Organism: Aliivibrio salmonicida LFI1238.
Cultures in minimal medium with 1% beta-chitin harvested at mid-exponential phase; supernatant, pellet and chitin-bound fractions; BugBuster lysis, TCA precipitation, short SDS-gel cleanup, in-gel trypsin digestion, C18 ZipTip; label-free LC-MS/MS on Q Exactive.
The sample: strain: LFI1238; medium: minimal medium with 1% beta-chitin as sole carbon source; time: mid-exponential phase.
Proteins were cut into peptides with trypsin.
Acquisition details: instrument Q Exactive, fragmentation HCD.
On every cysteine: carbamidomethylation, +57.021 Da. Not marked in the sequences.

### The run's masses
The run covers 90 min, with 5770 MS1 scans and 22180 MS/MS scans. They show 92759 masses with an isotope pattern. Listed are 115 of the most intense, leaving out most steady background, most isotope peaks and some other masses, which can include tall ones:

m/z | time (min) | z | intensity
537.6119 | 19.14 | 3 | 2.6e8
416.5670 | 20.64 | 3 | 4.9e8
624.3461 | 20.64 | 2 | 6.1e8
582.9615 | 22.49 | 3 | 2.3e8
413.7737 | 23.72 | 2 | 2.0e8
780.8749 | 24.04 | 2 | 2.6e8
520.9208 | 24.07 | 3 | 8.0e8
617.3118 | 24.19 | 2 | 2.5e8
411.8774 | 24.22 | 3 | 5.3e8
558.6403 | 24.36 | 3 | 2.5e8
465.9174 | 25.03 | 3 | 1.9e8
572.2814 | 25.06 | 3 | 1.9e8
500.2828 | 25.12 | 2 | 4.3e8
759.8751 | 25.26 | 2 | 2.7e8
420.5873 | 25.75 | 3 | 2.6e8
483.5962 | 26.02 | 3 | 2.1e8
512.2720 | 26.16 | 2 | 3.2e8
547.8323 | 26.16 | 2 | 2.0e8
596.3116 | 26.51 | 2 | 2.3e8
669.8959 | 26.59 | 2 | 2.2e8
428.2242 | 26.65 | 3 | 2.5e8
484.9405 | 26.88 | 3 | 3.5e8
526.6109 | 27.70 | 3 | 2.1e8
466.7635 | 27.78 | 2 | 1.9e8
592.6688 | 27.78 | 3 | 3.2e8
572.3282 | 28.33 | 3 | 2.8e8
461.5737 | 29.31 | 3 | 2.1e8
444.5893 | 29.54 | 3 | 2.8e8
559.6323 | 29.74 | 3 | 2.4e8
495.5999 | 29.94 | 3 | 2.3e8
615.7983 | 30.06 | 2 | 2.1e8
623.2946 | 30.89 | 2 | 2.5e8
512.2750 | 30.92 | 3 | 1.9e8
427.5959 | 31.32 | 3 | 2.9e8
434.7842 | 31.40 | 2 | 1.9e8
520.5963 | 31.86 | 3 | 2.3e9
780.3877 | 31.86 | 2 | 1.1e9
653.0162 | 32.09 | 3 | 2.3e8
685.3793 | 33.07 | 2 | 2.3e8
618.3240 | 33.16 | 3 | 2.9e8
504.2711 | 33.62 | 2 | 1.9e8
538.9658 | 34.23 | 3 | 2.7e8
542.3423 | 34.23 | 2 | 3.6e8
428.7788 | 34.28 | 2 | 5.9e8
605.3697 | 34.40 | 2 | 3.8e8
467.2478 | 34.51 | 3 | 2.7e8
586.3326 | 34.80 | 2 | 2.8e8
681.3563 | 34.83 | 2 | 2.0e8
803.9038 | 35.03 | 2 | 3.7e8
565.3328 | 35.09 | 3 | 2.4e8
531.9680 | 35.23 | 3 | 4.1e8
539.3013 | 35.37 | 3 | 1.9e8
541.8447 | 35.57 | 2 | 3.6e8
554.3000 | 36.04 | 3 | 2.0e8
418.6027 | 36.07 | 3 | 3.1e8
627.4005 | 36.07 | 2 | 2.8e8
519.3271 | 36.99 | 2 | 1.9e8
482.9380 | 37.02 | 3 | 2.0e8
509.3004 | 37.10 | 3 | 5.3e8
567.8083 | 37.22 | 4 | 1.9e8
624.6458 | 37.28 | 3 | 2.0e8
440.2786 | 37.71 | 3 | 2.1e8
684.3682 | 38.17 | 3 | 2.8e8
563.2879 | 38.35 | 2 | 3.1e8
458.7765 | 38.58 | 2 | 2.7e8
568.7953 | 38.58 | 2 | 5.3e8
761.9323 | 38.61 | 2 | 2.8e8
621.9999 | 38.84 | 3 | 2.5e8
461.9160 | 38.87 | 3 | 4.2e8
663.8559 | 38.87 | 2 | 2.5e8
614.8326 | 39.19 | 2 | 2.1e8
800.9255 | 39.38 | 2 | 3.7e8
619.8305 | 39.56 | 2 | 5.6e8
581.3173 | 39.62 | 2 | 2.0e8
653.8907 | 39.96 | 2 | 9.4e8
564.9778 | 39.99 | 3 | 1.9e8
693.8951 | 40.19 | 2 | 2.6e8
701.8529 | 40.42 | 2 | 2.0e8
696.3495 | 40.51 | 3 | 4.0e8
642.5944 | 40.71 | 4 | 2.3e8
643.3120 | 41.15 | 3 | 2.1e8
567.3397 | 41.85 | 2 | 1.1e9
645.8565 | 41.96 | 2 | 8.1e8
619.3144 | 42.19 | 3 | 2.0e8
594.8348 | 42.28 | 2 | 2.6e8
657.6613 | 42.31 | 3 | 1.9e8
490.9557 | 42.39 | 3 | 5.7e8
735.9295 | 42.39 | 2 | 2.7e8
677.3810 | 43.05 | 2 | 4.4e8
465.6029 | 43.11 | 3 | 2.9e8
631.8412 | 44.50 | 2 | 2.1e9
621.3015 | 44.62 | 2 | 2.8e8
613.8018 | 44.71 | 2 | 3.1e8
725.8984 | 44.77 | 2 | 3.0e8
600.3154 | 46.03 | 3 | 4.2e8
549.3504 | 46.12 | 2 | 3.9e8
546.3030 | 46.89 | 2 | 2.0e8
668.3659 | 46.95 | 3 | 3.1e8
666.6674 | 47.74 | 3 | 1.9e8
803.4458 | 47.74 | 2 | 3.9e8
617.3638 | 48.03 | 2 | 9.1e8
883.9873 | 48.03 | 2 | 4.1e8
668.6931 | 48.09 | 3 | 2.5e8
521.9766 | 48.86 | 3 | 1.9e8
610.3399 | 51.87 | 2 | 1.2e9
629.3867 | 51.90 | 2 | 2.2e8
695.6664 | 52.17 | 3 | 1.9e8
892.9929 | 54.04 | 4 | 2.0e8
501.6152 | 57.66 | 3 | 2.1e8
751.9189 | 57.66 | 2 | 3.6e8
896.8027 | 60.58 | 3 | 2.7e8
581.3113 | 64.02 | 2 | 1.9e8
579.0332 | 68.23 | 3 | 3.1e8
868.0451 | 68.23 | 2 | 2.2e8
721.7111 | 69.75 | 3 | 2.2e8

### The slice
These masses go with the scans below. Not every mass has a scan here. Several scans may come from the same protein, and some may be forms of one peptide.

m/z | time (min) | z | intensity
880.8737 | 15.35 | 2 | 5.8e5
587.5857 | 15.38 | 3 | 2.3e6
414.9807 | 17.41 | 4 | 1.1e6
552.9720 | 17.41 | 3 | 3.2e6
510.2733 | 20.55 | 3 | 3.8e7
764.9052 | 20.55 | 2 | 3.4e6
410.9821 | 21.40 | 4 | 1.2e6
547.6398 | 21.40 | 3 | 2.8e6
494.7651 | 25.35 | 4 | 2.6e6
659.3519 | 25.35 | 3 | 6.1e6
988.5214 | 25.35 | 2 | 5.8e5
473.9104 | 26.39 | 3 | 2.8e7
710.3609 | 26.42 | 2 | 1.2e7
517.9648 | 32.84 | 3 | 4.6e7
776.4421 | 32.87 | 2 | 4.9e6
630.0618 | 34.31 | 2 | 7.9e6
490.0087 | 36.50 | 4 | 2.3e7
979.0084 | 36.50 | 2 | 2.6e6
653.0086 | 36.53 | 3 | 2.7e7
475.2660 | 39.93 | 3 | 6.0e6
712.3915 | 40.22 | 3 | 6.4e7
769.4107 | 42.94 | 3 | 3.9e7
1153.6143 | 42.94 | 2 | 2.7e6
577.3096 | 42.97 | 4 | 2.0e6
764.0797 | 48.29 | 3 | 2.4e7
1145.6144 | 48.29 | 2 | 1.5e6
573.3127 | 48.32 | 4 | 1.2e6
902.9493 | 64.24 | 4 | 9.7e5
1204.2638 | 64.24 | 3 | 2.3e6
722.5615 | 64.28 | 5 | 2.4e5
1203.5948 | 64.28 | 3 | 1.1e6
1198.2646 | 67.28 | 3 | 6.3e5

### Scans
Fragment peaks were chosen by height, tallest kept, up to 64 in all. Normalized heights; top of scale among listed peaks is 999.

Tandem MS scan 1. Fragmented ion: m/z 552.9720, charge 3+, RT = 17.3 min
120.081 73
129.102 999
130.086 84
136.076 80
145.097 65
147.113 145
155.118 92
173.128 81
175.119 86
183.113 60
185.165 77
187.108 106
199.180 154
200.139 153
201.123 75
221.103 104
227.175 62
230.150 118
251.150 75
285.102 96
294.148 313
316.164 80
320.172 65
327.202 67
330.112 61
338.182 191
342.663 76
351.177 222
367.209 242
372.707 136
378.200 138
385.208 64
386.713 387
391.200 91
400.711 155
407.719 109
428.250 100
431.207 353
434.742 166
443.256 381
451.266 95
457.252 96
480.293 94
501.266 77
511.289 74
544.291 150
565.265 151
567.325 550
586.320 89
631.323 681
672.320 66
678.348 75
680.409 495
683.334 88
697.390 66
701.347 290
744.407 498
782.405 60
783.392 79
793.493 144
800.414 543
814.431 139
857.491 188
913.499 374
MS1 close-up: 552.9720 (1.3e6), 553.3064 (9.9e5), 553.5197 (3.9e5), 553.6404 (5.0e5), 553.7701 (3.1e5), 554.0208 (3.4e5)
Ions assigned: 147.113 is y1, 294.148 is y2, 431.207 is y3, 544.291 is y4, 631.323 is y5, 316.164 is y5^2+, 744.407 is y6, 372.707 is y6^2+, 857.491 is y7, 200.139 is b2, 586.320 is b5, 701.347 is b6, 351.177 is b6^2+, 800.414 is b7, 400.711 is b7^2+, 913.499 is b8, 457.252 is b8^2+, 129.102 is y1-18, 130.086 is y1-17, 230.150 is y2-64, 367.209 is y3-64, 480.293 is y4-64, 567.325 is y5-64, 680.409 is y6-64, 793.493 is y7-64, 183.113 is b2-17, 683.334 is b6-18, 342.663 is b6-17^2+, 782.405 is b7-18, 783.392 is b7-17, 173.128 is int LS-28, 199.180 is int LL-28, 201.123 is int LS, 227.175 is int LL, 251.150 is int LH, 285.102 is int HM[+15.9949], 320.172 is int SLH-18, 338.182 is int SLH, 451.266 is int LSLH
Putative peptide: KAKEEDVLLSLHM[+15.9949]K - confident, 99%

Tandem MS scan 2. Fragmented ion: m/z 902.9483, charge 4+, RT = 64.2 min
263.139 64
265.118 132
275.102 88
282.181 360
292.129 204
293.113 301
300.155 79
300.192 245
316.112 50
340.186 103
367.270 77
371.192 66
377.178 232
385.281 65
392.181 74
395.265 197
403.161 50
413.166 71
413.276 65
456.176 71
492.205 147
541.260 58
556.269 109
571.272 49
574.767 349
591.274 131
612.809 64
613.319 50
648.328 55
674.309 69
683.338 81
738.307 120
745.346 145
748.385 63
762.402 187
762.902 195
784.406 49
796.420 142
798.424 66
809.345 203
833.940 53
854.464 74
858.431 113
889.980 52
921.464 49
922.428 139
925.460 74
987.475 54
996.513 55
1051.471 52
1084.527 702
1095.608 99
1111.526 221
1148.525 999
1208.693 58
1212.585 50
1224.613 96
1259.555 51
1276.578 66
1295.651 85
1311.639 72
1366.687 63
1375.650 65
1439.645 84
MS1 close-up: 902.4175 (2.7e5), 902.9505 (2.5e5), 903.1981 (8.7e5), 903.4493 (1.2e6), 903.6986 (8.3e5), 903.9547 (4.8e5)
Ions assigned: 377.178 is y3, 492.205 is y4, 591.274 is y5, 738.307 is y6, 809.345 is y7, 922.428 is y8, 1051.471 is y9, 1148.525 is y10, 574.767 is y10^2+, 1276.578 is y11, 1439.645 is y12, 300.192 is b3, 413.276 is b4, 1095.608 is b11, 1208.693 is b12, 762.402 is b15^2+, 854.464 is b17^2+, 889.980 is b18^2+, 674.309 is y6-64, 745.346 is y7-64, 858.431 is y8-64, 987.475 is y9-64, 1084.527 is y10-64, 1212.585 is y11-64, 1259.555 is y11-17, 1375.650 is y12-64, 282.181 is b3-18, 395.265 is b4-18, 385.281 is a4, 263.139 is int VY, 265.118 is int YE-28, 275.102 is int YE-18, 292.129 is int YQ, 293.113 is int YE, 300.155 is int ADL, 316.112 is int DAE, 340.186 is int PEL, 371.192 is int ADLA, 392.181 is int VYE, 413.166 is int PDAE, 456.176 is int YEY, 541.260 is int PDAEK, 762.902 is b15^2+ 13C
Putative peptide: IVSLPDAEKAAIEADLAAVYEYQPELAM[+15.9949]VDSDR - confident, 99%

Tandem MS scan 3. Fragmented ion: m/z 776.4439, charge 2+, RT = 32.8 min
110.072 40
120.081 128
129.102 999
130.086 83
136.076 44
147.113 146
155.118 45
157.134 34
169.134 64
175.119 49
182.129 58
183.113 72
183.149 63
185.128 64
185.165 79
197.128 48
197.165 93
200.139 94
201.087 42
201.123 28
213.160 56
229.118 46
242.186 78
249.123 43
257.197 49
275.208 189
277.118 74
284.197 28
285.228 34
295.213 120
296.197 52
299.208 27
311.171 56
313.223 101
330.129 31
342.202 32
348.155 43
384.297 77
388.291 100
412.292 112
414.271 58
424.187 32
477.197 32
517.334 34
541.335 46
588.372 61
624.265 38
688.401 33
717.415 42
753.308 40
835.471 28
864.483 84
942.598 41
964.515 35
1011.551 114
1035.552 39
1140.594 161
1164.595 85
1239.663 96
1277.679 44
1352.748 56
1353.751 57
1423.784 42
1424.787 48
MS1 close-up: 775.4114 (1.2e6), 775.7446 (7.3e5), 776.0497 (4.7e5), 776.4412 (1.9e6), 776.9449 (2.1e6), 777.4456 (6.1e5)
Ions assigned: 147.113 is y1, 275.208 is y2, 388.291 is y3, 517.334 is y4, 588.372 is y5, 717.415 is y6, 864.483 is y7, 1011.551 is y8, 1140.594 is y9, 1239.663 is y10, 1352.748 is y11, 1423.784 is y12, 200.139 is b2, 313.223 is b3, 412.292 is b4, 541.335 is b5, 688.401 is b6, 835.471 is b7, 964.515 is b8, 1035.552 is b9, 1164.595 is b10, 1277.679 is b11, 129.102 is y1-18, 130.086 is y1-17, 257.197 is y2-18, 182.129 is b2-18, 183.113 is b2-17, 295.213 is b3-18, 296.197 is b3-17, 285.228 is a3, 384.297 is a4, 157.134 is int AL-28, 185.128 is int AL, 185.165 is int LV-28, 201.087 is int EA, 201.123 is int VE-28, 213.160 is int LV, 229.118 is int VE, 242.186 is int IK, 249.123 is int EF-28, 277.118 is int EF, 284.197 is int ALV, 330.129 is int EAE, 342.202 is int LVE, 348.155 is int FEA, 424.187 is int EFF, 477.197 is int FEAE, 120.081 is immonium F, 1353.751 is y11 13C, 1424.787 is y12 13C
Putative peptide: KALVEFFEAEIKK - confident, 99%

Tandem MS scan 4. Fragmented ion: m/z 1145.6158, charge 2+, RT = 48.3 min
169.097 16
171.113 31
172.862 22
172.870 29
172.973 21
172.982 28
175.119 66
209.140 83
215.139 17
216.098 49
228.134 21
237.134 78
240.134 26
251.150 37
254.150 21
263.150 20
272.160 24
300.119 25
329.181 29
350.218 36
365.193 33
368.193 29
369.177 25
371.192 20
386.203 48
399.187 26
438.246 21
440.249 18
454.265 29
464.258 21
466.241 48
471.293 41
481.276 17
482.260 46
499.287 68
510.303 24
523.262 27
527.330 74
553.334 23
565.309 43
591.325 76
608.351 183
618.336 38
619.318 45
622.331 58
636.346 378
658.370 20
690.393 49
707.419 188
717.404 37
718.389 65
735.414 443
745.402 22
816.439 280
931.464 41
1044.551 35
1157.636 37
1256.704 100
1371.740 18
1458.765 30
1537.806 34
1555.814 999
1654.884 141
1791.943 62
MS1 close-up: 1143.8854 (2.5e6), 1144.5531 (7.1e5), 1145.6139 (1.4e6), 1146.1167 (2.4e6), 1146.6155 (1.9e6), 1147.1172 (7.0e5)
Ions assigned: 175.119 is y1, 527.330 is y5, 658.370 is y6, 745.402 is y7, 816.439 is y8, 931.464 is y9, 1044.551 is y10, 1157.636 is y11, 1256.704 is y12, 1371.740 is y13, 1458.765 is y14, 1555.814 is y15, 1654.884 is y16, 1791.943 is y17, 171.113 is b2, 272.160 is b3, 386.203 is b4, 499.287 is b5, 636.346 is b6, 735.414 is b7, 510.303 is y5-17, 1537.806 is y15-18, 254.150 is b3-18, 368.193 is b4-18, 369.177 is b4-17, 481.276 is b5-18, 482.260 is b5-17, 618.336 is b6-18, 619.318 is b6-17, 717.404 is b7-18, 718.389 is b7-17, 471.293 is a5, 608.351 is a6, 707.419 is a7, 169.097 is int PA, 209.140 is int HV-28, 215.139 is int IT, 216.098 is int TN, 228.134 is int NL, 237.134 is int HV, 240.134 is int PAA, 251.150 is int LH, 300.119 is int PSD, 329.181 is int ITN, 350.218 is int LHV, 365.193 is int NLH, 399.187 is int VPSD, 464.258 is int NLHV, 466.241 is int TNLH
Putative peptide: GITNLHVPSDVIIDASMPAALR - confident, 99%

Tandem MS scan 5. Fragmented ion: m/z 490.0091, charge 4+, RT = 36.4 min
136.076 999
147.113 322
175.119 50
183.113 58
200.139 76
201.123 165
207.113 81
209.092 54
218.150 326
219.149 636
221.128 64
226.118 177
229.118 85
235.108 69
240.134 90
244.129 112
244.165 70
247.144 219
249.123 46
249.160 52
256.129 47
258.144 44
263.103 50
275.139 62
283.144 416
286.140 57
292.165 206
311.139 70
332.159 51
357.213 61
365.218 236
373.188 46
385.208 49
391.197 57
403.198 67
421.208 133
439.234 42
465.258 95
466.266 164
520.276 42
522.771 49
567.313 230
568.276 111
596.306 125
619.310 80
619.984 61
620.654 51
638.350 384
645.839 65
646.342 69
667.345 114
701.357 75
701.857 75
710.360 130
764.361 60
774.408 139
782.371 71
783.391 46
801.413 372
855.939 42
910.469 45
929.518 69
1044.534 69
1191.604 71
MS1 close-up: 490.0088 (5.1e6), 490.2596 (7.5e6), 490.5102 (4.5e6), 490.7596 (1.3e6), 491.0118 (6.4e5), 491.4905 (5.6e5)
Ions assigned: 147.113 is y1, 218.150 is y2, 365.218 is y3, 183.113 is y3^2+, 466.266 is y4, 567.313 is y5, 638.350 is y6, 801.413 is y7, 465.258 is y8^2+, 1044.534 is y9, 522.771 is y9^2+, 1191.604 is y10, 596.306 is y10^2+, 645.839 is y11^2+, 710.360 is y12^2+, 774.408 is y13^2+, 855.939 is y14^2+, 619.984 is y15^3+, 247.144 is b2, 667.345 is b5, 200.139 is y2-18, 201.123 is y2-17, 701.357 is y12-18^2+, 219.149 is a2, 207.113 is int YA-28, 221.128 is int TF-28, 229.118 is int EV, 235.108 is int YA, 240.134 is int KE-18, 244.129 is int DK, 249.123 is int TF, 258.144 is int KE, 263.103 is int FD, 283.144 is int FY-28, 292.165 is int YK, 311.139 is int FY, 357.213 is int KEV, 391.197 is int FDK, 403.198 is int YKE-18, 421.208 is int YKE, 439.234 is int FYK, 520.276 is int YKEV, 568.276 is int FYKE, 136.076 is immonium Y, 646.342 is y11^2+ 13C, 701.857 is y12-18^2+ 13C
Putative peptide: VFYKEVFDKYATTFAK - confident, 99%

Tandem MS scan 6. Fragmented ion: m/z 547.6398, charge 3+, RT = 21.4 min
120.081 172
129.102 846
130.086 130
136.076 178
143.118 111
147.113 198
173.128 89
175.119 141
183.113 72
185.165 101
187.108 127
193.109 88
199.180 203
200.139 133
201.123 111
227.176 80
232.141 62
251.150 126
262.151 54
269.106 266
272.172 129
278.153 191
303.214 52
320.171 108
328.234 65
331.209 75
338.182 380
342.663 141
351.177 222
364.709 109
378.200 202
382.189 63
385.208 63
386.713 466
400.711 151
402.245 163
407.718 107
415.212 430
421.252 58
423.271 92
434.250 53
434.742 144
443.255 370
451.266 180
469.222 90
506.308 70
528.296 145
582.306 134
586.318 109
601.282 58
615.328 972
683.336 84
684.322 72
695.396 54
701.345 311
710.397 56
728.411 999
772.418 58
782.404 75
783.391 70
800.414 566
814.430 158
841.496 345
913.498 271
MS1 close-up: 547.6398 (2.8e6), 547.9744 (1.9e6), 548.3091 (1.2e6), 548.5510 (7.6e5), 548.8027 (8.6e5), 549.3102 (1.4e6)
Against scan 1, the neutral mass is about 16.00 Da lighter. Shared peaks include that scan's b2, b5, b6, b6^2+, b7, b7^2+, b8 and y1. Shifted by that mass: scan 1's y2 to 278.153, y3 to 415.212, y4 to 528.296, y5 to 615.328, y6 to 728.411.
Ions assigned: 147.113 is y1, 278.153 is y2, 415.212 is y3, 528.296 is y4, 615.328 is y5, 728.411 is y6, 364.709 is y6^2+, 841.496 is y7, 421.252 is y7^2+, 200.139 is b2, 328.234 is b3, 586.318 is b5, 701.345 is b6, 351.177 is b6^2+, 800.414 is b7, 400.711 is b7^2+, 913.498 is b8, 129.102 is y1-18, 130.086 is y1-17, 710.397 is y6-18, 183.113 is b2-17, 683.336 is b6-18, 684.322 is b6-17, 342.663 is b6-17^2+, 782.404 is b7-18, 783.391 is b7-17, 772.418 is a7, 173.128 is int LS-28, 199.180 is int LL-28, 201.123 is int LS, 227.176 is int LL, 251.150 is int LH, 269.106 is int HM, 320.171 is int SLH-18, 338.182 is int SLH, 382.189 is int LHM, 451.266 is int LSLH, 469.222 is int SLHM
Putative peptide: KAKEEDVLLSLHMK - confident, 99%

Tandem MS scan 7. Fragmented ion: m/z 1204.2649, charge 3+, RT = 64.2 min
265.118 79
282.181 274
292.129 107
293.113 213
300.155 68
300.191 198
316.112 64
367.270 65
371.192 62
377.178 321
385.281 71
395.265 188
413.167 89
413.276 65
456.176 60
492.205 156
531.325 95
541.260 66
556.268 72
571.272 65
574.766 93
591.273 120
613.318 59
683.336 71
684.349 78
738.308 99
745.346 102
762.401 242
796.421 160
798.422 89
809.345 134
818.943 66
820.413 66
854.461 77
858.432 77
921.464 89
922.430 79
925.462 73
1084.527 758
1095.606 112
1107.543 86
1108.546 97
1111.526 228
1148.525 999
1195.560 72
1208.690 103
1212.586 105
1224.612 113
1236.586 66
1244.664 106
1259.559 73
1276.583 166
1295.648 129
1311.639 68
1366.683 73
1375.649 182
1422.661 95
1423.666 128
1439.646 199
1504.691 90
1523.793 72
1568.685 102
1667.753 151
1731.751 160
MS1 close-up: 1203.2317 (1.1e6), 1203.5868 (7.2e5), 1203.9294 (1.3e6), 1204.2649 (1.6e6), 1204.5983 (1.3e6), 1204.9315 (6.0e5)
Ions assigned: 377.178 is y3, 492.205 is y4, 591.273 is y5, 738.308 is y6, 809.345 is y7, 922.430 is y8, 1148.525 is y10, 574.766 is y10^2+, 1276.583 is y11, 1439.646 is y12, 1568.685 is y13, 1731.751 is y14, 300.191 is b3, 413.276 is b4, 1095.606 is b11, 1208.690 is b12, 1523.793 is b15, 762.401 is b15^2+, 818.943 is b16^2+, 854.461 is b17^2+, 745.346 is y7-64, 858.432 is y8-64, 1084.527 is y10-64, 1212.586 is y11-64, 1259.559 is y11-17, 1375.649 is y12-64, 1504.691 is y13-64, 1667.753 is y14-64, 282.181 is b3-18, 395.265 is b4-18, 385.281 is a4, 265.118 is int YE-28, 292.129 is int YQ, 293.113 is int YE, 300.155 is int ADL, 316.112 is int DAE, 371.192 is int ADLA, 413.167 is int PDAE, 456.176 is int YEY, 541.260 is int PDAEK
Putative peptide: IVSLPDAEKAAIEADLAAVYEYQPELAM[+15.9949]VDSDR picked at isotope +2 - confident, 99%

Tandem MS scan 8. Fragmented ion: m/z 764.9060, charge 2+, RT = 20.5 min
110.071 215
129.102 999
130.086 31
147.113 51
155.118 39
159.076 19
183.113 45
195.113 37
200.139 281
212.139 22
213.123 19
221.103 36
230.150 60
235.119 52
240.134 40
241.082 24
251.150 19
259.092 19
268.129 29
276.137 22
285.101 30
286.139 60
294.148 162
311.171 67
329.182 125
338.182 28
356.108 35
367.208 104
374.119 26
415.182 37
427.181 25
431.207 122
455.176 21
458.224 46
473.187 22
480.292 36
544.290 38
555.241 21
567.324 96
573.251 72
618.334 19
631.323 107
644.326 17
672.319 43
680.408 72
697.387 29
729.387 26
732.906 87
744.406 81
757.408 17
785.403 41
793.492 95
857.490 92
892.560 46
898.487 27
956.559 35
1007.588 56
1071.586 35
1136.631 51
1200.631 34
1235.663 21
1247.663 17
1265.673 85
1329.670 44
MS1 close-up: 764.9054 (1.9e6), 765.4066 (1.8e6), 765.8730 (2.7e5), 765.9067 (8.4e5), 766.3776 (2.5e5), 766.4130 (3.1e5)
Against scan 1, this peptide measures about 128.10 Da lighter. Recurring here: that scan's y1, y2, y3, y4, y5, y6 and y7. Moved by the same mass: that scan's b5 to 458.224 (b4 here), b6 to 573.251 (b5 here), b7 to 672.319 (b6 here), b8 to 785.403 (b7 here).
Ions assigned: 147.113 is y1, 294.148 is y2, 431.207 is y3, 544.290 is y4, 631.323 is y5, 744.406 is y6, 857.490 is y7, 956.559 is y8, 1071.586 is y9, 1200.631 is y10, 1329.670 is y11, 729.387 is y12^2+, 200.139 is b2, 329.182 is b3, 458.224 is b4, 573.251 is b5, 672.319 is b6, 785.403 is b7, 898.487 is b8, 1235.663 is b11, 618.334 is b11^2+, 129.102 is y1-18, 130.086 is y1-17, 230.150 is y2-64, 276.137 is y2-18, 367.208 is y3-64, 480.292 is y4-64, 567.324 is y5-64, 680.408 is y6-64, 793.492 is y7-64, 892.560 is y8-64, 1007.588 is y9-64, 1136.631 is y10-64, 1265.673 is y11-64, 697.387 is y12-64^2+, 183.113 is b2-17, 311.171 is b3-18, 555.241 is b5-18, 644.326 is a6, 757.408 is a7, 732.906 is precursor-64^2+, 241.082 is int EE-18, 251.150 is int LH, 259.092 is int EE, 285.101 is int HM[+15.9949], 338.182 is int SLH, 356.108 is int EED-18, 374.119 is int EED, 473.187 is int EEDV, 110.071 is immonium H
Putative peptide: AKEEDVLLSLHM[+15.9949]K - confident, 99%

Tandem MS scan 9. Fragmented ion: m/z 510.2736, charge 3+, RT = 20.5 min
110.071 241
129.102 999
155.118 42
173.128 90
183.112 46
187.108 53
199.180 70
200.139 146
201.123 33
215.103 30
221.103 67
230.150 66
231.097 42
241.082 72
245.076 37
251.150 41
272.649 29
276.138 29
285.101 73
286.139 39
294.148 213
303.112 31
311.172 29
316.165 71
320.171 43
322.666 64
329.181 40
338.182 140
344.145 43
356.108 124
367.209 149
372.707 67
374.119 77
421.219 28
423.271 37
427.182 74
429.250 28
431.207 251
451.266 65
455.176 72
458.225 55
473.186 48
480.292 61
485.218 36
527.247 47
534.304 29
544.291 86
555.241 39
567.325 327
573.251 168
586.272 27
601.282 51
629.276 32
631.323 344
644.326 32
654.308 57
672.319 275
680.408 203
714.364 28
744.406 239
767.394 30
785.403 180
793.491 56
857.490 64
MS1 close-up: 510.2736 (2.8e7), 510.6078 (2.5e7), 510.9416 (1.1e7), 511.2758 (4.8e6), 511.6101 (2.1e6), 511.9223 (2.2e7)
Same neutral mass as scan 8, in a different charge state and at about the same time. Recurring here: scan 8's b6, b7, y2, y3, y4, y5, y6 and y7.
Ions assigned: 294.148 is y2, 431.207 is y3, 544.291 is y4, 272.649 is y4^2+, 631.323 is y5, 316.165 is y5^2+, 744.406 is y6, 372.707 is y6^2+, 857.490 is y7, 429.250 is y7^2+, 200.139 is b2, 329.181 is b3, 458.225 is b4, 573.251 is b5, 672.319 is b6, 785.403 is b7, 129.102 is y1-18, 230.150 is y2-64, 276.138 is y2-18, 367.209 is y3-64, 480.292 is y4-64, 567.325 is y5-64, 680.408 is y6-64, 793.491 is y7-64, 183.112 is b2-17, 311.172 is b3-18, 221.103 is b4-17^2+, 555.241 is b5-18, 654.308 is b6-18, 767.394 is b7-18, 644.326 is a6, 173.128 is int LS-28, 187.108 is int DV-28, 201.123 is int LS, 215.103 is int DV, 245.076 is int ED, 251.150 is int LH, 285.101 is int HM[+15.9949], 320.171 is int SLH-18, 338.182 is int SLH, 344.145 is int EDV, 356.108 is int EED-18, 374.119 is int EED, 451.266 is int LSLH, 473.186 is int EEDV, 485.218 is int SLHM[+15.9949], 110.071 is immonium H
Putative peptide: AKEEDVLLSLHM[+15.9949]K - confident, 99%

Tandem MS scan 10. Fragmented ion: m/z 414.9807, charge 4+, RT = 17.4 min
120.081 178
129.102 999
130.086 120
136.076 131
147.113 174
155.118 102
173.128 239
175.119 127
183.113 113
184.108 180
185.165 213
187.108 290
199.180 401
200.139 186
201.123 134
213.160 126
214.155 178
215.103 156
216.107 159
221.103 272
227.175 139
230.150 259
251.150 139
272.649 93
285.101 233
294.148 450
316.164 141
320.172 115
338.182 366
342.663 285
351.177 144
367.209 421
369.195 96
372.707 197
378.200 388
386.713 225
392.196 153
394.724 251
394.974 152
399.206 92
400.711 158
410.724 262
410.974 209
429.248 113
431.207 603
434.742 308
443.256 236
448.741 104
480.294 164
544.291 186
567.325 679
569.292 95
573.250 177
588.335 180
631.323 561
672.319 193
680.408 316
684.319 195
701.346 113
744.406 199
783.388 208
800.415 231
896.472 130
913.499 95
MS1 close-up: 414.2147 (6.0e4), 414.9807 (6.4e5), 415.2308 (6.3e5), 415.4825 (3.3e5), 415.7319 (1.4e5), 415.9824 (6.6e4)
The same neutral mass as scan 1, at another charge and at about the same time. The peaks in common include scan 1's y1, y2, y3, y4, y5, y5^2+, y6 and y6^2+.
Ions assigned: 147.113 is y1, 294.148 is y2, 431.207 is y3, 216.107 is y3^2+, 544.291 is y4, 272.649 is y4^2+, 631.323 is y5, 316.164 is y5^2+, 744.406 is y6, 372.707 is y6^2+, 429.248 is y7^2+, 200.139 is b2, 701.346 is b6, 351.177 is b6^2+, 800.415 is b7, 400.711 is b7^2+, 913.499 is b8, 129.102 is y1-18, 130.086 is y1-17, 230.150 is y2-64, 367.209 is y3-64, 184.108 is y3-64^2+, 480.294 is y4-64, 567.325 is y5-64, 680.408 is y6-64, 183.113 is b2-17, 569.292 is b5-17, 684.319 is b6-17, 342.663 is b6-17^2+, 783.388 is b7-17, 392.196 is b7-17^2+, 896.472 is b8-17, 448.741 is b8-17^2+, 410.724 is precursor-17^4+, 320.172 is int SLH-18, 338.182 is int SLH, 410.974 is precursor-17^4+ 13C
Putative peptide: KAKEEDVLLSLHM[+15.9949]K - confident, 99%

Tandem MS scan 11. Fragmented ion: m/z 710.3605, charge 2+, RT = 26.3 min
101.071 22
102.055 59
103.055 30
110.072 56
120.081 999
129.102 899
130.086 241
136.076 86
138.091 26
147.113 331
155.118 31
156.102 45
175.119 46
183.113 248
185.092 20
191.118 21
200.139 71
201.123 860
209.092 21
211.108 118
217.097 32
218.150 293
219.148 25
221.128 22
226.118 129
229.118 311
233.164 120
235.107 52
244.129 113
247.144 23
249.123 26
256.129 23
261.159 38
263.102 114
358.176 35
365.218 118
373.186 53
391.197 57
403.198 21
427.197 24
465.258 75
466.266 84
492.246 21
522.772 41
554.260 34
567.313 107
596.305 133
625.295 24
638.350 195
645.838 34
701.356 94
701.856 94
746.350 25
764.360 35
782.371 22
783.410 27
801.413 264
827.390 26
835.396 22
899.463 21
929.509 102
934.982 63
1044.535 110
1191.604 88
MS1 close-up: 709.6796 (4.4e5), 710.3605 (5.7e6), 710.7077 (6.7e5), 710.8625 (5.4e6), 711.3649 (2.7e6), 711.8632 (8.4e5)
Against scan 5, this peptide measures about 537.30 Da lighter. Shared peaks include that scan's y6, y7, y8^2+, y9, y9^2+, y10, y10^2+ and y11^2+.
Ions assigned: 147.113 is y1, 218.150 is y2, 365.218 is y3, 466.266 is y4, 567.313 is y5, 638.350 is y6, 801.413 is y7, 929.509 is y8, 465.258 is y8^2+, 1044.535 is y9, 522.772 is y9^2+, 1191.604 is y10, 596.305 is y10^2+, 645.838 is y11^2+, 229.118 is b2, 782.371 is b6, 129.102 is y1-18, 130.086 is y1-17, 200.139 is y2-18, 783.410 is y7-18, 211.108 is b2-18, 358.176 is b3-18, 764.360 is b6-18, 835.396 is b7-18, 102.055 is a1, 201.123 is a2, 701.356 is precursor-18^2+, 219.148 is int VF-28, 221.128 is int TF-28, 235.107 is int YA, 244.129 is int DK, 247.144 is int VF, 249.123 is int TF, 263.102 is int FD, 391.197 is int FDK, 554.260 is int FDKY, 120.081 is immonium F, 136.076 is immonium Y, 701.856 is precursor-18^2+ 13C
Putative peptide: EVFDKYATTFAK - confident, 99%

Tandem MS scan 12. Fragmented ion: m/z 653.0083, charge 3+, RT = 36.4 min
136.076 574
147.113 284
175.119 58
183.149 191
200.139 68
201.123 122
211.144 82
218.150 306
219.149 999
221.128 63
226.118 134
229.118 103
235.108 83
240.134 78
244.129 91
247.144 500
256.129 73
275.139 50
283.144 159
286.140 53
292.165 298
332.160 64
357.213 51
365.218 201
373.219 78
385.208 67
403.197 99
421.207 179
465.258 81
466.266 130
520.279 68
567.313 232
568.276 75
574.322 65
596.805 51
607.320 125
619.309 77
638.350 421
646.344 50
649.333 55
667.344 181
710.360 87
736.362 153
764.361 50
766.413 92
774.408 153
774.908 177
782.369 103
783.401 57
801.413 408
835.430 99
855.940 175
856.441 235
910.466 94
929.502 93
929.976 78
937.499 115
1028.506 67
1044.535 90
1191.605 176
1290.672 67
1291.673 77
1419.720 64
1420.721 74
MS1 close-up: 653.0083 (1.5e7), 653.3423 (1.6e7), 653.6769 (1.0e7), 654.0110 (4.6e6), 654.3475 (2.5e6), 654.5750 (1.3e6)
Same neutral mass as scan 5, in a different charge state and at about the same time. The peaks in common include scan 5's y6, y7, y8^2+, y9, y10, y12^2+, y13^2+ and y14^2+.
Ions assigned: 147.113 is y1, 218.150 is y2, 365.218 is y3, 466.266 is y4, 567.313 is y5, 638.350 is y6, 801.413 is y7, 929.502 is y8, 465.258 is y8^2+, 1044.535 is y9, 1191.605 is y10, 1290.672 is y11, 1419.720 is y12, 710.360 is y12^2+, 774.408 is y13^2+, 855.940 is y14^2+, 247.144 is b2, 667.344 is b5, 766.413 is b6, 1028.506 is b8, 200.139 is y2-18, 201.123 is y2-17, 783.401 is y7-18, 649.333 is b5-18, 219.149 is a2, 229.118 is int EV, 235.108 is int YA, 244.129 is int DK, 292.165 is int YK, 357.213 is int KEV, 403.197 is int YKE-18, 421.207 is int YKE, 520.279 is int YKEV, 568.276 is int FYKE, 136.076 is immonium Y, 774.908 is y13^2+ 13C, 856.441 is y14^2+ 13C, 1291.673 is y11 13C, 1420.721 is y12 13C
Putative peptide: VFYKEVFDKYATTFAK - confident, 99%

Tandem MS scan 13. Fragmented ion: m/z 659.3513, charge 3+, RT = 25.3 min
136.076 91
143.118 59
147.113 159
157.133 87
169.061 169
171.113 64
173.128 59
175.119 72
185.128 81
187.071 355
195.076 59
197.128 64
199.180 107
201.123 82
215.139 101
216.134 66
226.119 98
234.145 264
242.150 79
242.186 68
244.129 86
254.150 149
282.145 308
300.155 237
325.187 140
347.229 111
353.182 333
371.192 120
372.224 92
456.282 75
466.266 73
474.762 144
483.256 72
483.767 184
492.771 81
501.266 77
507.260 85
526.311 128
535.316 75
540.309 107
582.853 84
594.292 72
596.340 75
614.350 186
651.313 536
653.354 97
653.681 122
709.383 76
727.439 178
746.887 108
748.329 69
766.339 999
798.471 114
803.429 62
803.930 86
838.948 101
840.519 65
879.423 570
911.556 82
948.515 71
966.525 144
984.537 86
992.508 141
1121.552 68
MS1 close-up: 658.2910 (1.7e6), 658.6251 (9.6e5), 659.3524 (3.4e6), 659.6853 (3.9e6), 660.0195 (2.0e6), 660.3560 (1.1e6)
Ions assigned: 147.113 is y1, 234.145 is y2, 347.229 is y3, 507.260 is y4, 594.292 is y5, 651.313 is y6, 766.339 is y7, 879.423 is y8, 992.508 is y9, 1121.552 is y10, 746.887 is y13^2+, 803.429 is y14^2+, 838.948 is y15^2+, 187.071 is b2, 300.155 is b3, 371.192 is b4, 984.537 is b9, 492.771 is b9^2+, 216.134 is y2-18, 748.329 is y7-18, 169.061 is b2-18, 282.145 is b3-18, 353.182 is b4-18, 466.266 is b5-18, 709.383 is b7-18, 966.525 is b9-18, 483.767 is b9-18^2+, 540.309 is b10-18^2+, 653.681 is precursor-17^3+, 143.118 is int GL-28, 157.133 is int LA-28, 171.113 is int GL, 173.128 is int LS-28, 185.128 is int LA, 201.123 is int LS, 242.150 is int GLA, 242.186 is int LK, 244.129 is int KD, 372.224 is int KDK, 501.266 is int KDKE, 803.930 is y14^2+ 13C
Putative peptide: EGLALKDKEIIDGSCLSK - confident, 99%

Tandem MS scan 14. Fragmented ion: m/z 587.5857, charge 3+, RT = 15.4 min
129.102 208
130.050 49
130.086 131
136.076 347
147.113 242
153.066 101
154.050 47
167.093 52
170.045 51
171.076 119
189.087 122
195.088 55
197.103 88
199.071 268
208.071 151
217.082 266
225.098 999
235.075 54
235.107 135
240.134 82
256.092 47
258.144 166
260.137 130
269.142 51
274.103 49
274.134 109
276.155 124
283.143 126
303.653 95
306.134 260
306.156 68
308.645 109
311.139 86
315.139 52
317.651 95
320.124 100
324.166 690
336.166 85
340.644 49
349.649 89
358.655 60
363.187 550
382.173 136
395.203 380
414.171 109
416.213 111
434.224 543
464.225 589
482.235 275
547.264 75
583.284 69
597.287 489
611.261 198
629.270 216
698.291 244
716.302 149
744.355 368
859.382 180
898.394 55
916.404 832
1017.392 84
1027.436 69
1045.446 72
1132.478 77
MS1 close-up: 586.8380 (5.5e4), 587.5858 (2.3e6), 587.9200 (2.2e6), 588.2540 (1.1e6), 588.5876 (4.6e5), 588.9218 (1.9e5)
Ions assigned: 147.113 is y1, 276.155 is y2, 363.187 is y3, 434.224 is y4, 597.287 is y5, 744.355 is y6, 859.382 is y7, 916.404 is y8, 1045.446 is y9, 1132.478 is y10, 225.098 is b2, 324.166 is b3, 395.203 is b4, 482.235 is b5, 629.270 is b6, 315.139 is b6^2+, 716.302 is b7, 358.655 is b7^2+, 1017.392 is b10, 129.102 is y1-18, 130.086 is y1-17, 258.144 is y2-18, 416.213 is y4-18, 898.394 is y8-18, 1027.436 is y9-18, 306.156 is b3-18, 464.225 is b5-18, 611.261 is b6-18, 306.134 is b6-18^2+, 698.291 is b7-18, 349.649 is b7-18^2+, 414.171 is b8-18^2+, 197.103 is a2, 189.087 is int SE-28, 199.071 is int SE-18, 217.082 is int SE, 235.075 is int SM[+15.9949], 235.107 is int YA, 256.092 is int SEG-18, 274.103 is int SEG, 283.143 is int FY-28, 311.139 is int FY, 320.124 is int GDF, 382.173 is int FYA, 136.076 is immonium Y
Putative peptide: SHVASM[+15.9949]SEGDFYASEK - confident, 99%

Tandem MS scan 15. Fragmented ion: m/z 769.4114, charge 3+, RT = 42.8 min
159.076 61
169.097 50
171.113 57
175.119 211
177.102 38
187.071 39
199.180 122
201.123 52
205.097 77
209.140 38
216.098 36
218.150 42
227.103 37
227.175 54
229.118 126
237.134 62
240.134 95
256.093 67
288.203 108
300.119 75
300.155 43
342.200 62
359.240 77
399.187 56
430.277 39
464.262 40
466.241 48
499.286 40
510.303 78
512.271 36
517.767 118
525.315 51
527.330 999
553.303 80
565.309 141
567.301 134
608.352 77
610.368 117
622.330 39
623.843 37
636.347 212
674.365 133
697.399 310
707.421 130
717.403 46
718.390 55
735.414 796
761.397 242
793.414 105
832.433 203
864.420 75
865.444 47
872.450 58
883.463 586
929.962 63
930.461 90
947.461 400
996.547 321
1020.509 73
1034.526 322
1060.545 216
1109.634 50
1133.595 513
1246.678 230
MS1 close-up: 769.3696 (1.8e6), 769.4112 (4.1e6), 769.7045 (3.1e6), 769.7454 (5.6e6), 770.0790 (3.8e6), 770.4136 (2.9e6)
Compared with scan 4, this peptide measures about 16.00 Da heavier. The peaks in common include scan 4's b2, b5, b6, b7, y1 and y5. Shifted by that mass: scan 4's y6 to 674.365, y7 to 761.397, y8 to 832.433, y9 to 947.461, y10 to 1060.545.
Ions assigned: 175.119 is y1, 288.203 is y2, 359.240 is y3, 430.277 is y4, 527.330 is y5, 674.365 is y6, 761.397 is y7, 832.433 is y8, 947.461 is y9, 1060.545 is y10, 171.113 is b2, 499.286 is b5, 636.347 is b6, 735.414 is b7, 1034.526 is b10, 517.767 is b10^2+, 1133.595 is b11, 567.301 is b11^2+, 1246.678 is b12, 623.843 is b12^2+, 510.303 is y5-17, 610.368 is y6-64, 697.399 is y7-64, 883.463 is y9-64, 996.547 is y10-64, 1109.634 is y11-64, 717.403 is b7-18, 718.390 is b7-17, 930.461 is b18-17^2+, 608.352 is a6, 707.421 is a7, 159.076 is int AS, 169.097 is int PA, 187.071 is int DA, 199.180 is int II-28, 201.123 is int ID-28, 209.140 is int HV-28, 216.098 is int TN, 227.175 is int II, 229.118 is int ID, 237.134 is int HV, 240.134 is int PAA, 300.119 is int PSD, 300.155 is int IDA, 342.200 is int IID, 399.187 is int VPSD, 464.262 is int NLHV, 466.241 is int TNLH, 512.271 is int PSDVI
Putative peptide: GITNLHVPSDVIIDASM[+15.9949]PAALR - confident, 99%

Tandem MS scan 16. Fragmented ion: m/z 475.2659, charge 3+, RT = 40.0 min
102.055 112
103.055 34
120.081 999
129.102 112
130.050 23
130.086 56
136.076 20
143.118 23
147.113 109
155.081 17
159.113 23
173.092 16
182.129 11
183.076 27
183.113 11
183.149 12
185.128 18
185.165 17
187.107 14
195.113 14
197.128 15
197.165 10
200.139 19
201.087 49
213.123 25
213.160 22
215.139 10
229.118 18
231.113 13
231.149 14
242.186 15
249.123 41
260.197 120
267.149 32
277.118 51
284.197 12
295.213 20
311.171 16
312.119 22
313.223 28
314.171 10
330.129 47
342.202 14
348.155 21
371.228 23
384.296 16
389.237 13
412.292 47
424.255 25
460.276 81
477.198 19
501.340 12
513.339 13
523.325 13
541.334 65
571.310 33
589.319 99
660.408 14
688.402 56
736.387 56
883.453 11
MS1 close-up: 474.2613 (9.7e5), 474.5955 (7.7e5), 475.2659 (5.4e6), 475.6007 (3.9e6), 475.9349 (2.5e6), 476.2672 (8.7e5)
Relative to scan 3, this peptide measures about 128.10 Da lighter. Shared peaks include that scan's b2, b3, b4, b5, b6 and y1. Moved by the same mass: scan 3's y3 to 260.197 (y2 here), y4 to 389.237 (y3 here), y5 to 460.276 (y4 here), y6 to 589.319 (y5 here), y7 to 736.387 (y6 here).
Ions assigned: 147.113 is y1, 260.197 is y2, 389.237 is y3, 460.276 is y4, 589.319 is y5, 736.387 is y6, 883.453 is y7, 200.139 is b2, 313.223 is b3, 412.292 is b4, 541.334 is b5, 688.402 is b6, 129.102 is y1-18, 130.086 is y1-17, 242.186 is y2-18, 371.228 is y3-18, 571.310 is y5-18, 182.129 is b2-18, 183.113 is b2-17, 295.213 is b3-18, 523.325 is b5-18, 384.296 is a4, 513.339 is a5, 660.408 is a6, 173.092 is int EA-28, 183.076 is int EA-18, 185.128 is int AL, 185.165 is int LV-28, 201.087 is int EA, 213.160 is int LV, 229.118 is int VE, 249.123 is int EF-28, 277.118 is int EF, 284.197 is int ALV, 312.119 is int EAE-18, 314.171 is int AEI, 330.129 is int EAE, 342.202 is int LVE, 348.155 is int FEA, 477.198 is int FEAE, 102.055 is immonium E, 120.081 is immonium F
Putative peptide: KALVEFFEAEIK - confident, 99%

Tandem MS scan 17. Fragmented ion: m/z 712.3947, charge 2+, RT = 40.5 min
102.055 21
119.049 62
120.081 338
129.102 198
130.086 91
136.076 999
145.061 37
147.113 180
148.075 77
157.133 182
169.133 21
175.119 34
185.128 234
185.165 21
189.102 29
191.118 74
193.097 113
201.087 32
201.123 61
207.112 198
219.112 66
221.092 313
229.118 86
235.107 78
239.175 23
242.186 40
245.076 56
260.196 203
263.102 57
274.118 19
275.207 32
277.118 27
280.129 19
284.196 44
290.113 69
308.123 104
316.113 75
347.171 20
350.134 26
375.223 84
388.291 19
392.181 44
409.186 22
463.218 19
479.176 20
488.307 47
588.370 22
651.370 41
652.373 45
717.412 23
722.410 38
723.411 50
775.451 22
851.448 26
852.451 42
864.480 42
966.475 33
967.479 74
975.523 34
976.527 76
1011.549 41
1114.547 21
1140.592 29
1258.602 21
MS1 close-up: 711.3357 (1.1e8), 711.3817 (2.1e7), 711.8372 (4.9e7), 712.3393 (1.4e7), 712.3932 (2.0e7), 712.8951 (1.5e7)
Relative to scan 3, this peptide measures about 128.10 Da lighter. Recurring here: scan 3's y1, y2, y3, y5, y6, y7, y8 and y9. Shifted by that mass: scan 3's b3 to 185.128 (b2 here), b4 to 284.196 (b3 here).
Ions assigned: 147.113 is y1, 275.207 is y2, 388.291 is y3, 588.370 is y5, 717.412 is y6, 864.480 is y7, 1011.549 is y8, 1140.592 is y9, 185.128 is b2, 284.196 is b3, 129.102 is y1-18, 130.086 is y1-17, 157.133 is a2, 102.055 is immonium E, 120.081 is immonium F
Putative peptide: ALVEFFEAEIKK - confident, 99%
Likely interfering peptide: YGSFDEAYLDLK (2+, m/z 710.83): 221.092 is b2, 260.196 is y2, 308.123 is b3, 375.223 is y3, 488.307 is y4, 651.370 is y5, 722.410 is y6, 851.448 is y7, 966.475 is y8

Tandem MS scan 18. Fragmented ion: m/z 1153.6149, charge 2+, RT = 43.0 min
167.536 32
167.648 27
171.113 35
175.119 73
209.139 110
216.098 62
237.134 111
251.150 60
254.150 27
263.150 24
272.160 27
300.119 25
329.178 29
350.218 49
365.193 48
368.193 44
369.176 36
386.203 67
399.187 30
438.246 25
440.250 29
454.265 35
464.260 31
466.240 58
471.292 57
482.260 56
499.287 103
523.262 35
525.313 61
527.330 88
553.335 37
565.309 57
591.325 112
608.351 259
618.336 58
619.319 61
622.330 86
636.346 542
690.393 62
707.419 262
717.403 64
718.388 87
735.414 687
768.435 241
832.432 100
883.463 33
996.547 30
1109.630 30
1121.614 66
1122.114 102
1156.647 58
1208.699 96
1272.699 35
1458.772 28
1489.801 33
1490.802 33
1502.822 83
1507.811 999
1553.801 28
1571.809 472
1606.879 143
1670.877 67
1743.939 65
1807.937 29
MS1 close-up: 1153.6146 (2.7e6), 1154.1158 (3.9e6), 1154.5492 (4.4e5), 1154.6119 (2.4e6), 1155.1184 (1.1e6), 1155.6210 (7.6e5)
Same neutral mass as scan 15, at another charge and at about the same time. The peaks in common include scan 15's b2, b5, b6, b7, y1, y5 and y8.
Ions assigned: 175.119 is y1, 527.330 is y5, 832.432 is y8, 1272.699 is y12, 1571.809 is y15, 1670.877 is y16, 1807.937 is y17, 171.113 is b2, 272.160 is b3, 386.203 is b4, 499.287 is b5, 636.346 is b6, 735.414 is b7, 768.435 is y8-64, 883.463 is y9-64, 996.547 is y10-64, 1109.630 is y11-64, 1208.699 is y12-64, 1507.811 is y15-64, 1553.801 is y15-18, 1606.879 is y16-64, 1743.939 is y17-64, 254.150 is b3-18, 368.193 is b4-18, 369.176 is b4-17, 482.260 is b5-17, 618.336 is b6-18, 619.319 is b6-17, 717.403 is b7-18, 718.388 is b7-17, 471.292 is a5, 608.351 is a6, 707.419 is a7, 1121.614 is precursor-64^2+, 209.139 is int HV-28, 216.098 is int TN, 237.134 is int HV, 251.150 is int LH, 300.119 is int PSD, 350.218 is int LHV, 365.193 is int NLH, 399.187 is int VPSD, 464.260 is int NLHV, 466.240 is int TNLH, 1122.114 is precursor-64^2+ 13C
Putative peptide: GITNLHVPSDVIIDASM[+15.9949]PAALR - probable, 90%

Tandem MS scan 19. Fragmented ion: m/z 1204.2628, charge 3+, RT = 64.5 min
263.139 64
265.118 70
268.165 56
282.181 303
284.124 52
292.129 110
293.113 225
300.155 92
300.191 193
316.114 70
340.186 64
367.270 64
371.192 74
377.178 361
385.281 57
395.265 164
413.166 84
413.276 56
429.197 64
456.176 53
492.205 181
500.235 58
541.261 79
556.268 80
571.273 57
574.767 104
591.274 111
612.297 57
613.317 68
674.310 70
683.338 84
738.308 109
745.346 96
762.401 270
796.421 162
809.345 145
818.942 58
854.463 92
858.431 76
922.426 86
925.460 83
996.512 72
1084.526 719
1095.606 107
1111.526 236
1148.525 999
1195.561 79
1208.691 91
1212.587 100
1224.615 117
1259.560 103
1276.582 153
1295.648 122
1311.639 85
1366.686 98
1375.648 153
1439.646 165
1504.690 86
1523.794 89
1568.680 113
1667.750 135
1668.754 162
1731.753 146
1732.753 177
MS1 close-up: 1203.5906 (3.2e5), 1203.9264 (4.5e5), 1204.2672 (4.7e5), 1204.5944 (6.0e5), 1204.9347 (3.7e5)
Ions assigned: 377.178 is y3, 492.205 is y4, 591.274 is y5, 738.308 is y6, 809.345 is y7, 922.426 is y8, 1148.525 is y10, 574.767 is y10^2+, 1276.582 is y11, 1439.646 is y12, 1568.680 is y13, 1731.753 is y14, 300.191 is b3, 413.276 is b4, 1095.606 is b11, 1208.691 is b12, 1523.794 is b15, 762.401 is b15^2+, 818.942 is b16^2+, 854.463 is b17^2+, 674.310 is y6-64, 745.346 is y7-64, 858.431 is y8-64, 1084.526 is y10-64, 1212.587 is y11-64, 1259.560 is y11-17, 1375.648 is y12-64, 1504.690 is y13-64, 1667.750 is y14-64, 282.181 is b3-18, 395.265 is b4-18, 385.281 is a4, 263.139 is int VY, 265.118 is int YE-28, 284.124 is int PDA, 292.129 is int YQ, 293.113 is int YE, 300.155 is int ADL, 316.114 is int DAE, 340.186 is int PEL, 371.192 is int ADLA, 413.166 is int PDAE, 429.197 is int IEAD, 456.176 is int YEY, 541.261 is int PDAEK, 612.297 is int PDAEKA, 1668.754 is y14-64 13C, 1732.753 is y14 13C
Putative peptide: IVSLPDAEKAAIEADLAAVYEYQPELAM[+15.9949]VDSDR picked at isotope +2 - confident, 99%

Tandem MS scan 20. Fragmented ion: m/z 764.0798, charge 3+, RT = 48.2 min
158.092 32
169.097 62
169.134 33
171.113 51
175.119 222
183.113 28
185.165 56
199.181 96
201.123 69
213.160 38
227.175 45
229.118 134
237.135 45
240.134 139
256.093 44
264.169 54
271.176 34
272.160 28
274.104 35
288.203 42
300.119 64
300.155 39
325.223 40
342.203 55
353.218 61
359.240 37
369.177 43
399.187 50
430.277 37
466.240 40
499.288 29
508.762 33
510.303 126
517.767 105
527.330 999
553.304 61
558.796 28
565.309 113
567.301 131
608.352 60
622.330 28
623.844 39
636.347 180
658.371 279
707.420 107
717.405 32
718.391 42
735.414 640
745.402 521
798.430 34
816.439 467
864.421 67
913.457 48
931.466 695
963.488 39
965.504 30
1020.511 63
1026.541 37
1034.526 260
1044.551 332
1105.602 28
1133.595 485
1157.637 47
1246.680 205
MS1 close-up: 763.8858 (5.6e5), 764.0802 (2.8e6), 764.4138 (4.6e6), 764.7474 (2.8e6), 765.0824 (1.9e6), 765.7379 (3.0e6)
Same neutral mass as scan 4, in a different charge state and at about the same time. Shared peaks include scan 4's y1, y5, y6, y7, y8, y9, y10 and y11.
Ions assigned: 175.119 is y1, 288.203 is y2, 359.240 is y3, 430.277 is y4, 527.330 is y5, 264.169 is y5^2+, 658.371 is y6, 745.402 is y7, 816.439 is y8, 931.466 is y9, 466.240 is y9^2+, 1044.551 is y10, 1157.637 is y11, 171.113 is b2, 272.160 is b3, 499.288 is b5, 636.347 is b6, 735.414 is b7, 1034.526 is b10, 517.767 is b10^2+, 1133.595 is b11, 567.301 is b11^2+, 1246.680 is b12, 623.844 is b12^2+, 158.092 is y1-17, 271.176 is y2-17, 510.303 is y5-17, 798.430 is y8-18, 913.457 is y9-18, 1026.541 is y10-18, 369.177 is b4-17, 717.405 is b7-18, 718.391 is b7-17, 508.762 is b10-18^2+, 608.352 is a6, 707.420 is a7, 1105.602 is a11, 169.097 is int PA, 185.165 is int VI-28, 199.181 is int II-28, 201.123 is int ID-28, 213.160 is int VI, 227.175 is int II, 229.118 is int ID, 237.135 is int HV, 240.134 is int PAA, 256.093 is int DAS-18, 274.104 is int DAS, 300.119 is int PSD, 300.155 is int IDA, 342.203 is int IID, 353.218 is int PAAL, 399.187 is int VPSD
Putative peptide: GITNLHVPSDVIIDASMPAALR - confident, 99%

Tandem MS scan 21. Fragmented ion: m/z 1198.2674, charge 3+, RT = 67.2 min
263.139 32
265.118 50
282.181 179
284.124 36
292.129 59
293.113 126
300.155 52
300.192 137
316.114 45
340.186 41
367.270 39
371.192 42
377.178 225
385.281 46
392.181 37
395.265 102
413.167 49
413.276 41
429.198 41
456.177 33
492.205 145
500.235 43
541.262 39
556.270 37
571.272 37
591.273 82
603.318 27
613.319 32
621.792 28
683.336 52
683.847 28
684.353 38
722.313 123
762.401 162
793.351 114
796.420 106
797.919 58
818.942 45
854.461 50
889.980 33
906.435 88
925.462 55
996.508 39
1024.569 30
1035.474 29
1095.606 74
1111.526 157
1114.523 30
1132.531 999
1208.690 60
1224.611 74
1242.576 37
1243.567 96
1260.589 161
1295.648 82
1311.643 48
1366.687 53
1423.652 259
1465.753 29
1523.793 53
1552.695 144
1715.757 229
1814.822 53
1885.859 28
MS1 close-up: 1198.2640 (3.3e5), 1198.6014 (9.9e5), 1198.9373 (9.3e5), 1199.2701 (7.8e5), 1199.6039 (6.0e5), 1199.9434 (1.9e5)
Relative to scan 2, the neutral mass is about 15.98 Da lighter. Shared peaks include that scan's b11, b12, b15^2+, b17^2+, b18^2+, y3, y4 and y5. Shifted by that mass: scan 2's y6 to 722.313, y7 to 793.351, y8 to 906.435, y9 to 1035.474, y10 to 1132.531.
Ions assigned: 377.178 is y3, 492.205 is y4, 591.273 is y5, 722.313 is y6, 793.351 is y7, 906.435 is y8, 1035.474 is y9, 1132.531 is y10, 1260.589 is y11, 1423.652 is y12, 1552.695 is y13, 1715.757 is y14, 1814.822 is y15, 1885.859 is y16, 300.192 is b3, 413.276 is b4, 1024.569 is b10, 1095.606 is b11, 1208.690 is b12, 1523.793 is b15, 762.401 is b15^2+, 818.942 is b16^2+, 854.461 is b17^2+, 889.980 is b18^2+, 1114.523 is y10-18, 1242.576 is y11-18, 1243.567 is y11-17, 621.792 is y11-18^2+, 282.181 is b3-18, 395.265 is b4-18, 385.281 is a4, 263.139 is int VY, 265.118 is int YE-28, 284.124 is int PDA, 292.129 is int YQ, 293.113 is int YE, 300.155 is int ADL, 316.114 is int DAE, 340.186 is int PEL, 371.192 is int ADLA, 392.181 is int VYE, 413.167 is int PDAE, 429.198 is int IEAD, 456.177 is int YEY, 541.262 is int PDAEK
Putative peptide: IVSLPDAEKAAIEADLAAVYEYQPELAMVDSDR - confident, 99%

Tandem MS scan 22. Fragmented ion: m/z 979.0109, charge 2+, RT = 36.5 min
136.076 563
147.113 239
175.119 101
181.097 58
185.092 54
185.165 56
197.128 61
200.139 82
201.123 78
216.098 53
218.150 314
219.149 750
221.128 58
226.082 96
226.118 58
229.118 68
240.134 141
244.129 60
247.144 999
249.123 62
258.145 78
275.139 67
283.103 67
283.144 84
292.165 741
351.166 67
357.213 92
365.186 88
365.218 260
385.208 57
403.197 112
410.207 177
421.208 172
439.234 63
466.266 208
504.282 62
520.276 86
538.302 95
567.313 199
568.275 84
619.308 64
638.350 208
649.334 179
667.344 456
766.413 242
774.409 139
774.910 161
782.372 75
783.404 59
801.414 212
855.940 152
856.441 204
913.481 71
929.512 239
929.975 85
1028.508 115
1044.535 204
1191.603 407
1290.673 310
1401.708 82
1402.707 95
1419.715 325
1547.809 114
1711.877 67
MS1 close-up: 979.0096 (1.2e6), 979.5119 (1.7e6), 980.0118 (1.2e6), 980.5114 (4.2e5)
The same neutral mass as scan 5, in a different charge state and at about the same time. Shared peaks include scan 5's y4, y5, y6, y7, y9, y10, y13^2+ and y14^2+.
Ions assigned: 147.113 is y1, 218.150 is y2, 365.218 is y3, 466.266 is y4, 567.313 is y5, 638.350 is y6, 801.414 is y7, 929.512 is y8, 1044.535 is y9, 1191.603 is y10, 1290.673 is y11, 1419.715 is y12, 1547.809 is y13, 774.409 is y13^2+, 855.940 is y14^2+, 247.144 is b2, 410.207 is b3, 538.302 is b4, 667.344 is b5, 766.413 is b6, 913.481 is b7, 1028.508 is b8, 200.139 is y2-18, 201.123 is y2-17, 783.404 is y7-18, 1401.708 is y12-18, 649.334 is b5-18, 219.149 is a2, 221.128 is int TF-28, 229.118 is int EV, 240.134 is int KE-18, 244.129 is int DK, 249.123 is int TF, 258.145 is int KE, 292.165 is int YK, 357.213 is int KEV, 403.197 is int YKE-18, 421.208 is int YKE, 439.234 is int FYK, 504.282 is int KEVF, 520.276 is int YKEV, 568.275 is int FYKE, 136.076 is immonium Y, 774.910 is y13^2+ 13C, 856.441 is y14^2+ 13C, 1402.707 is y12-18 13C
Putative peptide: VFYKEVFDKYATTFAK - confident, 99%

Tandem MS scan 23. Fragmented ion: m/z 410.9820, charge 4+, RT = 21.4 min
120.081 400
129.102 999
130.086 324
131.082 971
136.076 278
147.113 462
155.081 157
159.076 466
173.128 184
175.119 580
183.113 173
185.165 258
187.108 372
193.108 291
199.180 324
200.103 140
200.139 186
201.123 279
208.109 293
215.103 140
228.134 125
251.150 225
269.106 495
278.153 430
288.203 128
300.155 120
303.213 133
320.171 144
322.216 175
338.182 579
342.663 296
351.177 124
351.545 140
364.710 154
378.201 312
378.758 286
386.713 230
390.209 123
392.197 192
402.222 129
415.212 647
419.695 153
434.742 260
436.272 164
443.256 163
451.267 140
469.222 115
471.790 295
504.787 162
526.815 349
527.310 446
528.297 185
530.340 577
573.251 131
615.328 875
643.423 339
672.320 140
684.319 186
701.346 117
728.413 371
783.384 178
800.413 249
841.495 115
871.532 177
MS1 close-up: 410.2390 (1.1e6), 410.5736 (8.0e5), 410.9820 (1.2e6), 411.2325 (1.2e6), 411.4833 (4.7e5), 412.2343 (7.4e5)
The same neutral mass as scan 6, at another charge and at about the same time. The peaks in common include scan 6's y1, y2, y3, y4, y5, y6, y6^2+ and y7.
Ions assigned: 147.113 is y1, 278.153 is y2, 415.212 is y3, 208.109 is y3^2+, 528.297 is y4, 615.328 is y5, 728.413 is y6, 364.710 is y6^2+, 841.495 is y7, 200.139 is b2, 701.346 is b6, 351.177 is b6^2+, 800.413 is b7, 129.102 is y1-18, 130.086 is y1-17, 183.113 is b2-17, 684.319 is b6-17, 342.663 is b6-17^2+, 783.384 is b7-17, 392.197 is b7-17^2+, 504.787 is b9-18^2+, 320.171 is int SLH-18, 338.182 is int SLH, 451.267 is int LSLH, 469.222 is int SLHM
Putative peptide: KAKEEDVLLSLHMK - confident, 99%

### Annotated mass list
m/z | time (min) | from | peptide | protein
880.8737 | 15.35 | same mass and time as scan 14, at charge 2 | SHVASM[+15.9949]SEGDFYASEK | icd
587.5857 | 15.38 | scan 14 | SHVASM[+15.9949]SEGDFYASEK | icd
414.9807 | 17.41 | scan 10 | KAKEEDVLLSLHM[+15.9949]K | icd
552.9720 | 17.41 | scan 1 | KAKEEDVLLSLHM[+15.9949]K | icd
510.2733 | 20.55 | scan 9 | AKEEDVLLSLHM[+15.9949]K | icd
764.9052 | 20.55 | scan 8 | AKEEDVLLSLHM[+15.9949]K | icd
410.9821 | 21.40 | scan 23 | KAKEEDVLLSLHMK | icd
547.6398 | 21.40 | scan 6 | KAKEEDVLLSLHMK | icd
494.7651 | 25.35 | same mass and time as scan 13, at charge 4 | EGLALKDKEIIDGSCLSK | icd
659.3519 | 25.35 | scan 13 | EGLALKDKEIIDGSCLSK | icd
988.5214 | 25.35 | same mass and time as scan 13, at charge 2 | EGLALKDKEIIDGSCLSK | icd
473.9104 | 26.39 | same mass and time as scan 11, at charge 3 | EVFDKYATTFAK | icd
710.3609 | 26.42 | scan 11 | EVFDKYATTFAK | icd
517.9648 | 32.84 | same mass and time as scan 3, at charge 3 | KALVEFFEAEIKK | icd
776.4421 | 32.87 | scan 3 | KALVEFFEAEIKK | icd
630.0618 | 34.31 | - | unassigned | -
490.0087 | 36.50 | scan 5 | VFYKEVFDKYATTFAK | icd
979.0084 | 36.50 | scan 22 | VFYKEVFDKYATTFAK | icd
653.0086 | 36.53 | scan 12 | VFYKEVFDKYATTFAK | icd
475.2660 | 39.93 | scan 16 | KALVEFFEAEIK | icd
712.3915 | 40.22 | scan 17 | ALVEFFEAEIKK | icd
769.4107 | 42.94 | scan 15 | GITNLHVPSDVIIDASM[+15.9949]PAALR | icd
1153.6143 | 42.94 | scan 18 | GITNLHVPSDVIIDASM[+15.9949]PAALR | icd
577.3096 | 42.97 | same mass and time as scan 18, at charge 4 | GITNLHVPSDVIIDASM[+15.9949]PAALR | icd
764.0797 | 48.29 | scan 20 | GITNLHVPSDVIIDASMPAALR | icd
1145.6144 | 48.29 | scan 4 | GITNLHVPSDVIIDASMPAALR | icd
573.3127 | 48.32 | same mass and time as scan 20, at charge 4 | GITNLHVPSDVIIDASMPAALR | icd
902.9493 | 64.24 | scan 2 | IVSLPDAEKAAIEADLAAVYEYQPELAM[+15.9949]VDSDR | icd
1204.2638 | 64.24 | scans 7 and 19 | IVSLPDAEKAAIEADLAAVYEYQPELAM[+15.9949]VDSDR picked at isotope +2 | icd
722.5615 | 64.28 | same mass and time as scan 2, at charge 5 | IVSLPDAEKAAIEADLAAVYEYQPELAM[+15.9949]VDSDR | icd
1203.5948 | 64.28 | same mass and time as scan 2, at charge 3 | IVSLPDAEKAAIEADLAAVYEYQPELAM[+15.9949]VDSDR | icd
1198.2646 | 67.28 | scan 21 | IVSLPDAEKAAIEADLAAVYEYQPELAMVDSDR | icd

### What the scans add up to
- Scans 1, 2, 3, 4, 5, 6, 7, 8, 9, 10, 11, 12, 13, 14, 15, 16, 17, 18, 19, 20, 21, 22 and 23: 11 peptides of Isocitrate dehydrogenase [NADP] (icd, B6EIM0). These scans cover residues 173-188, 214-257, 275-290 and 306-360 of its 742 residues.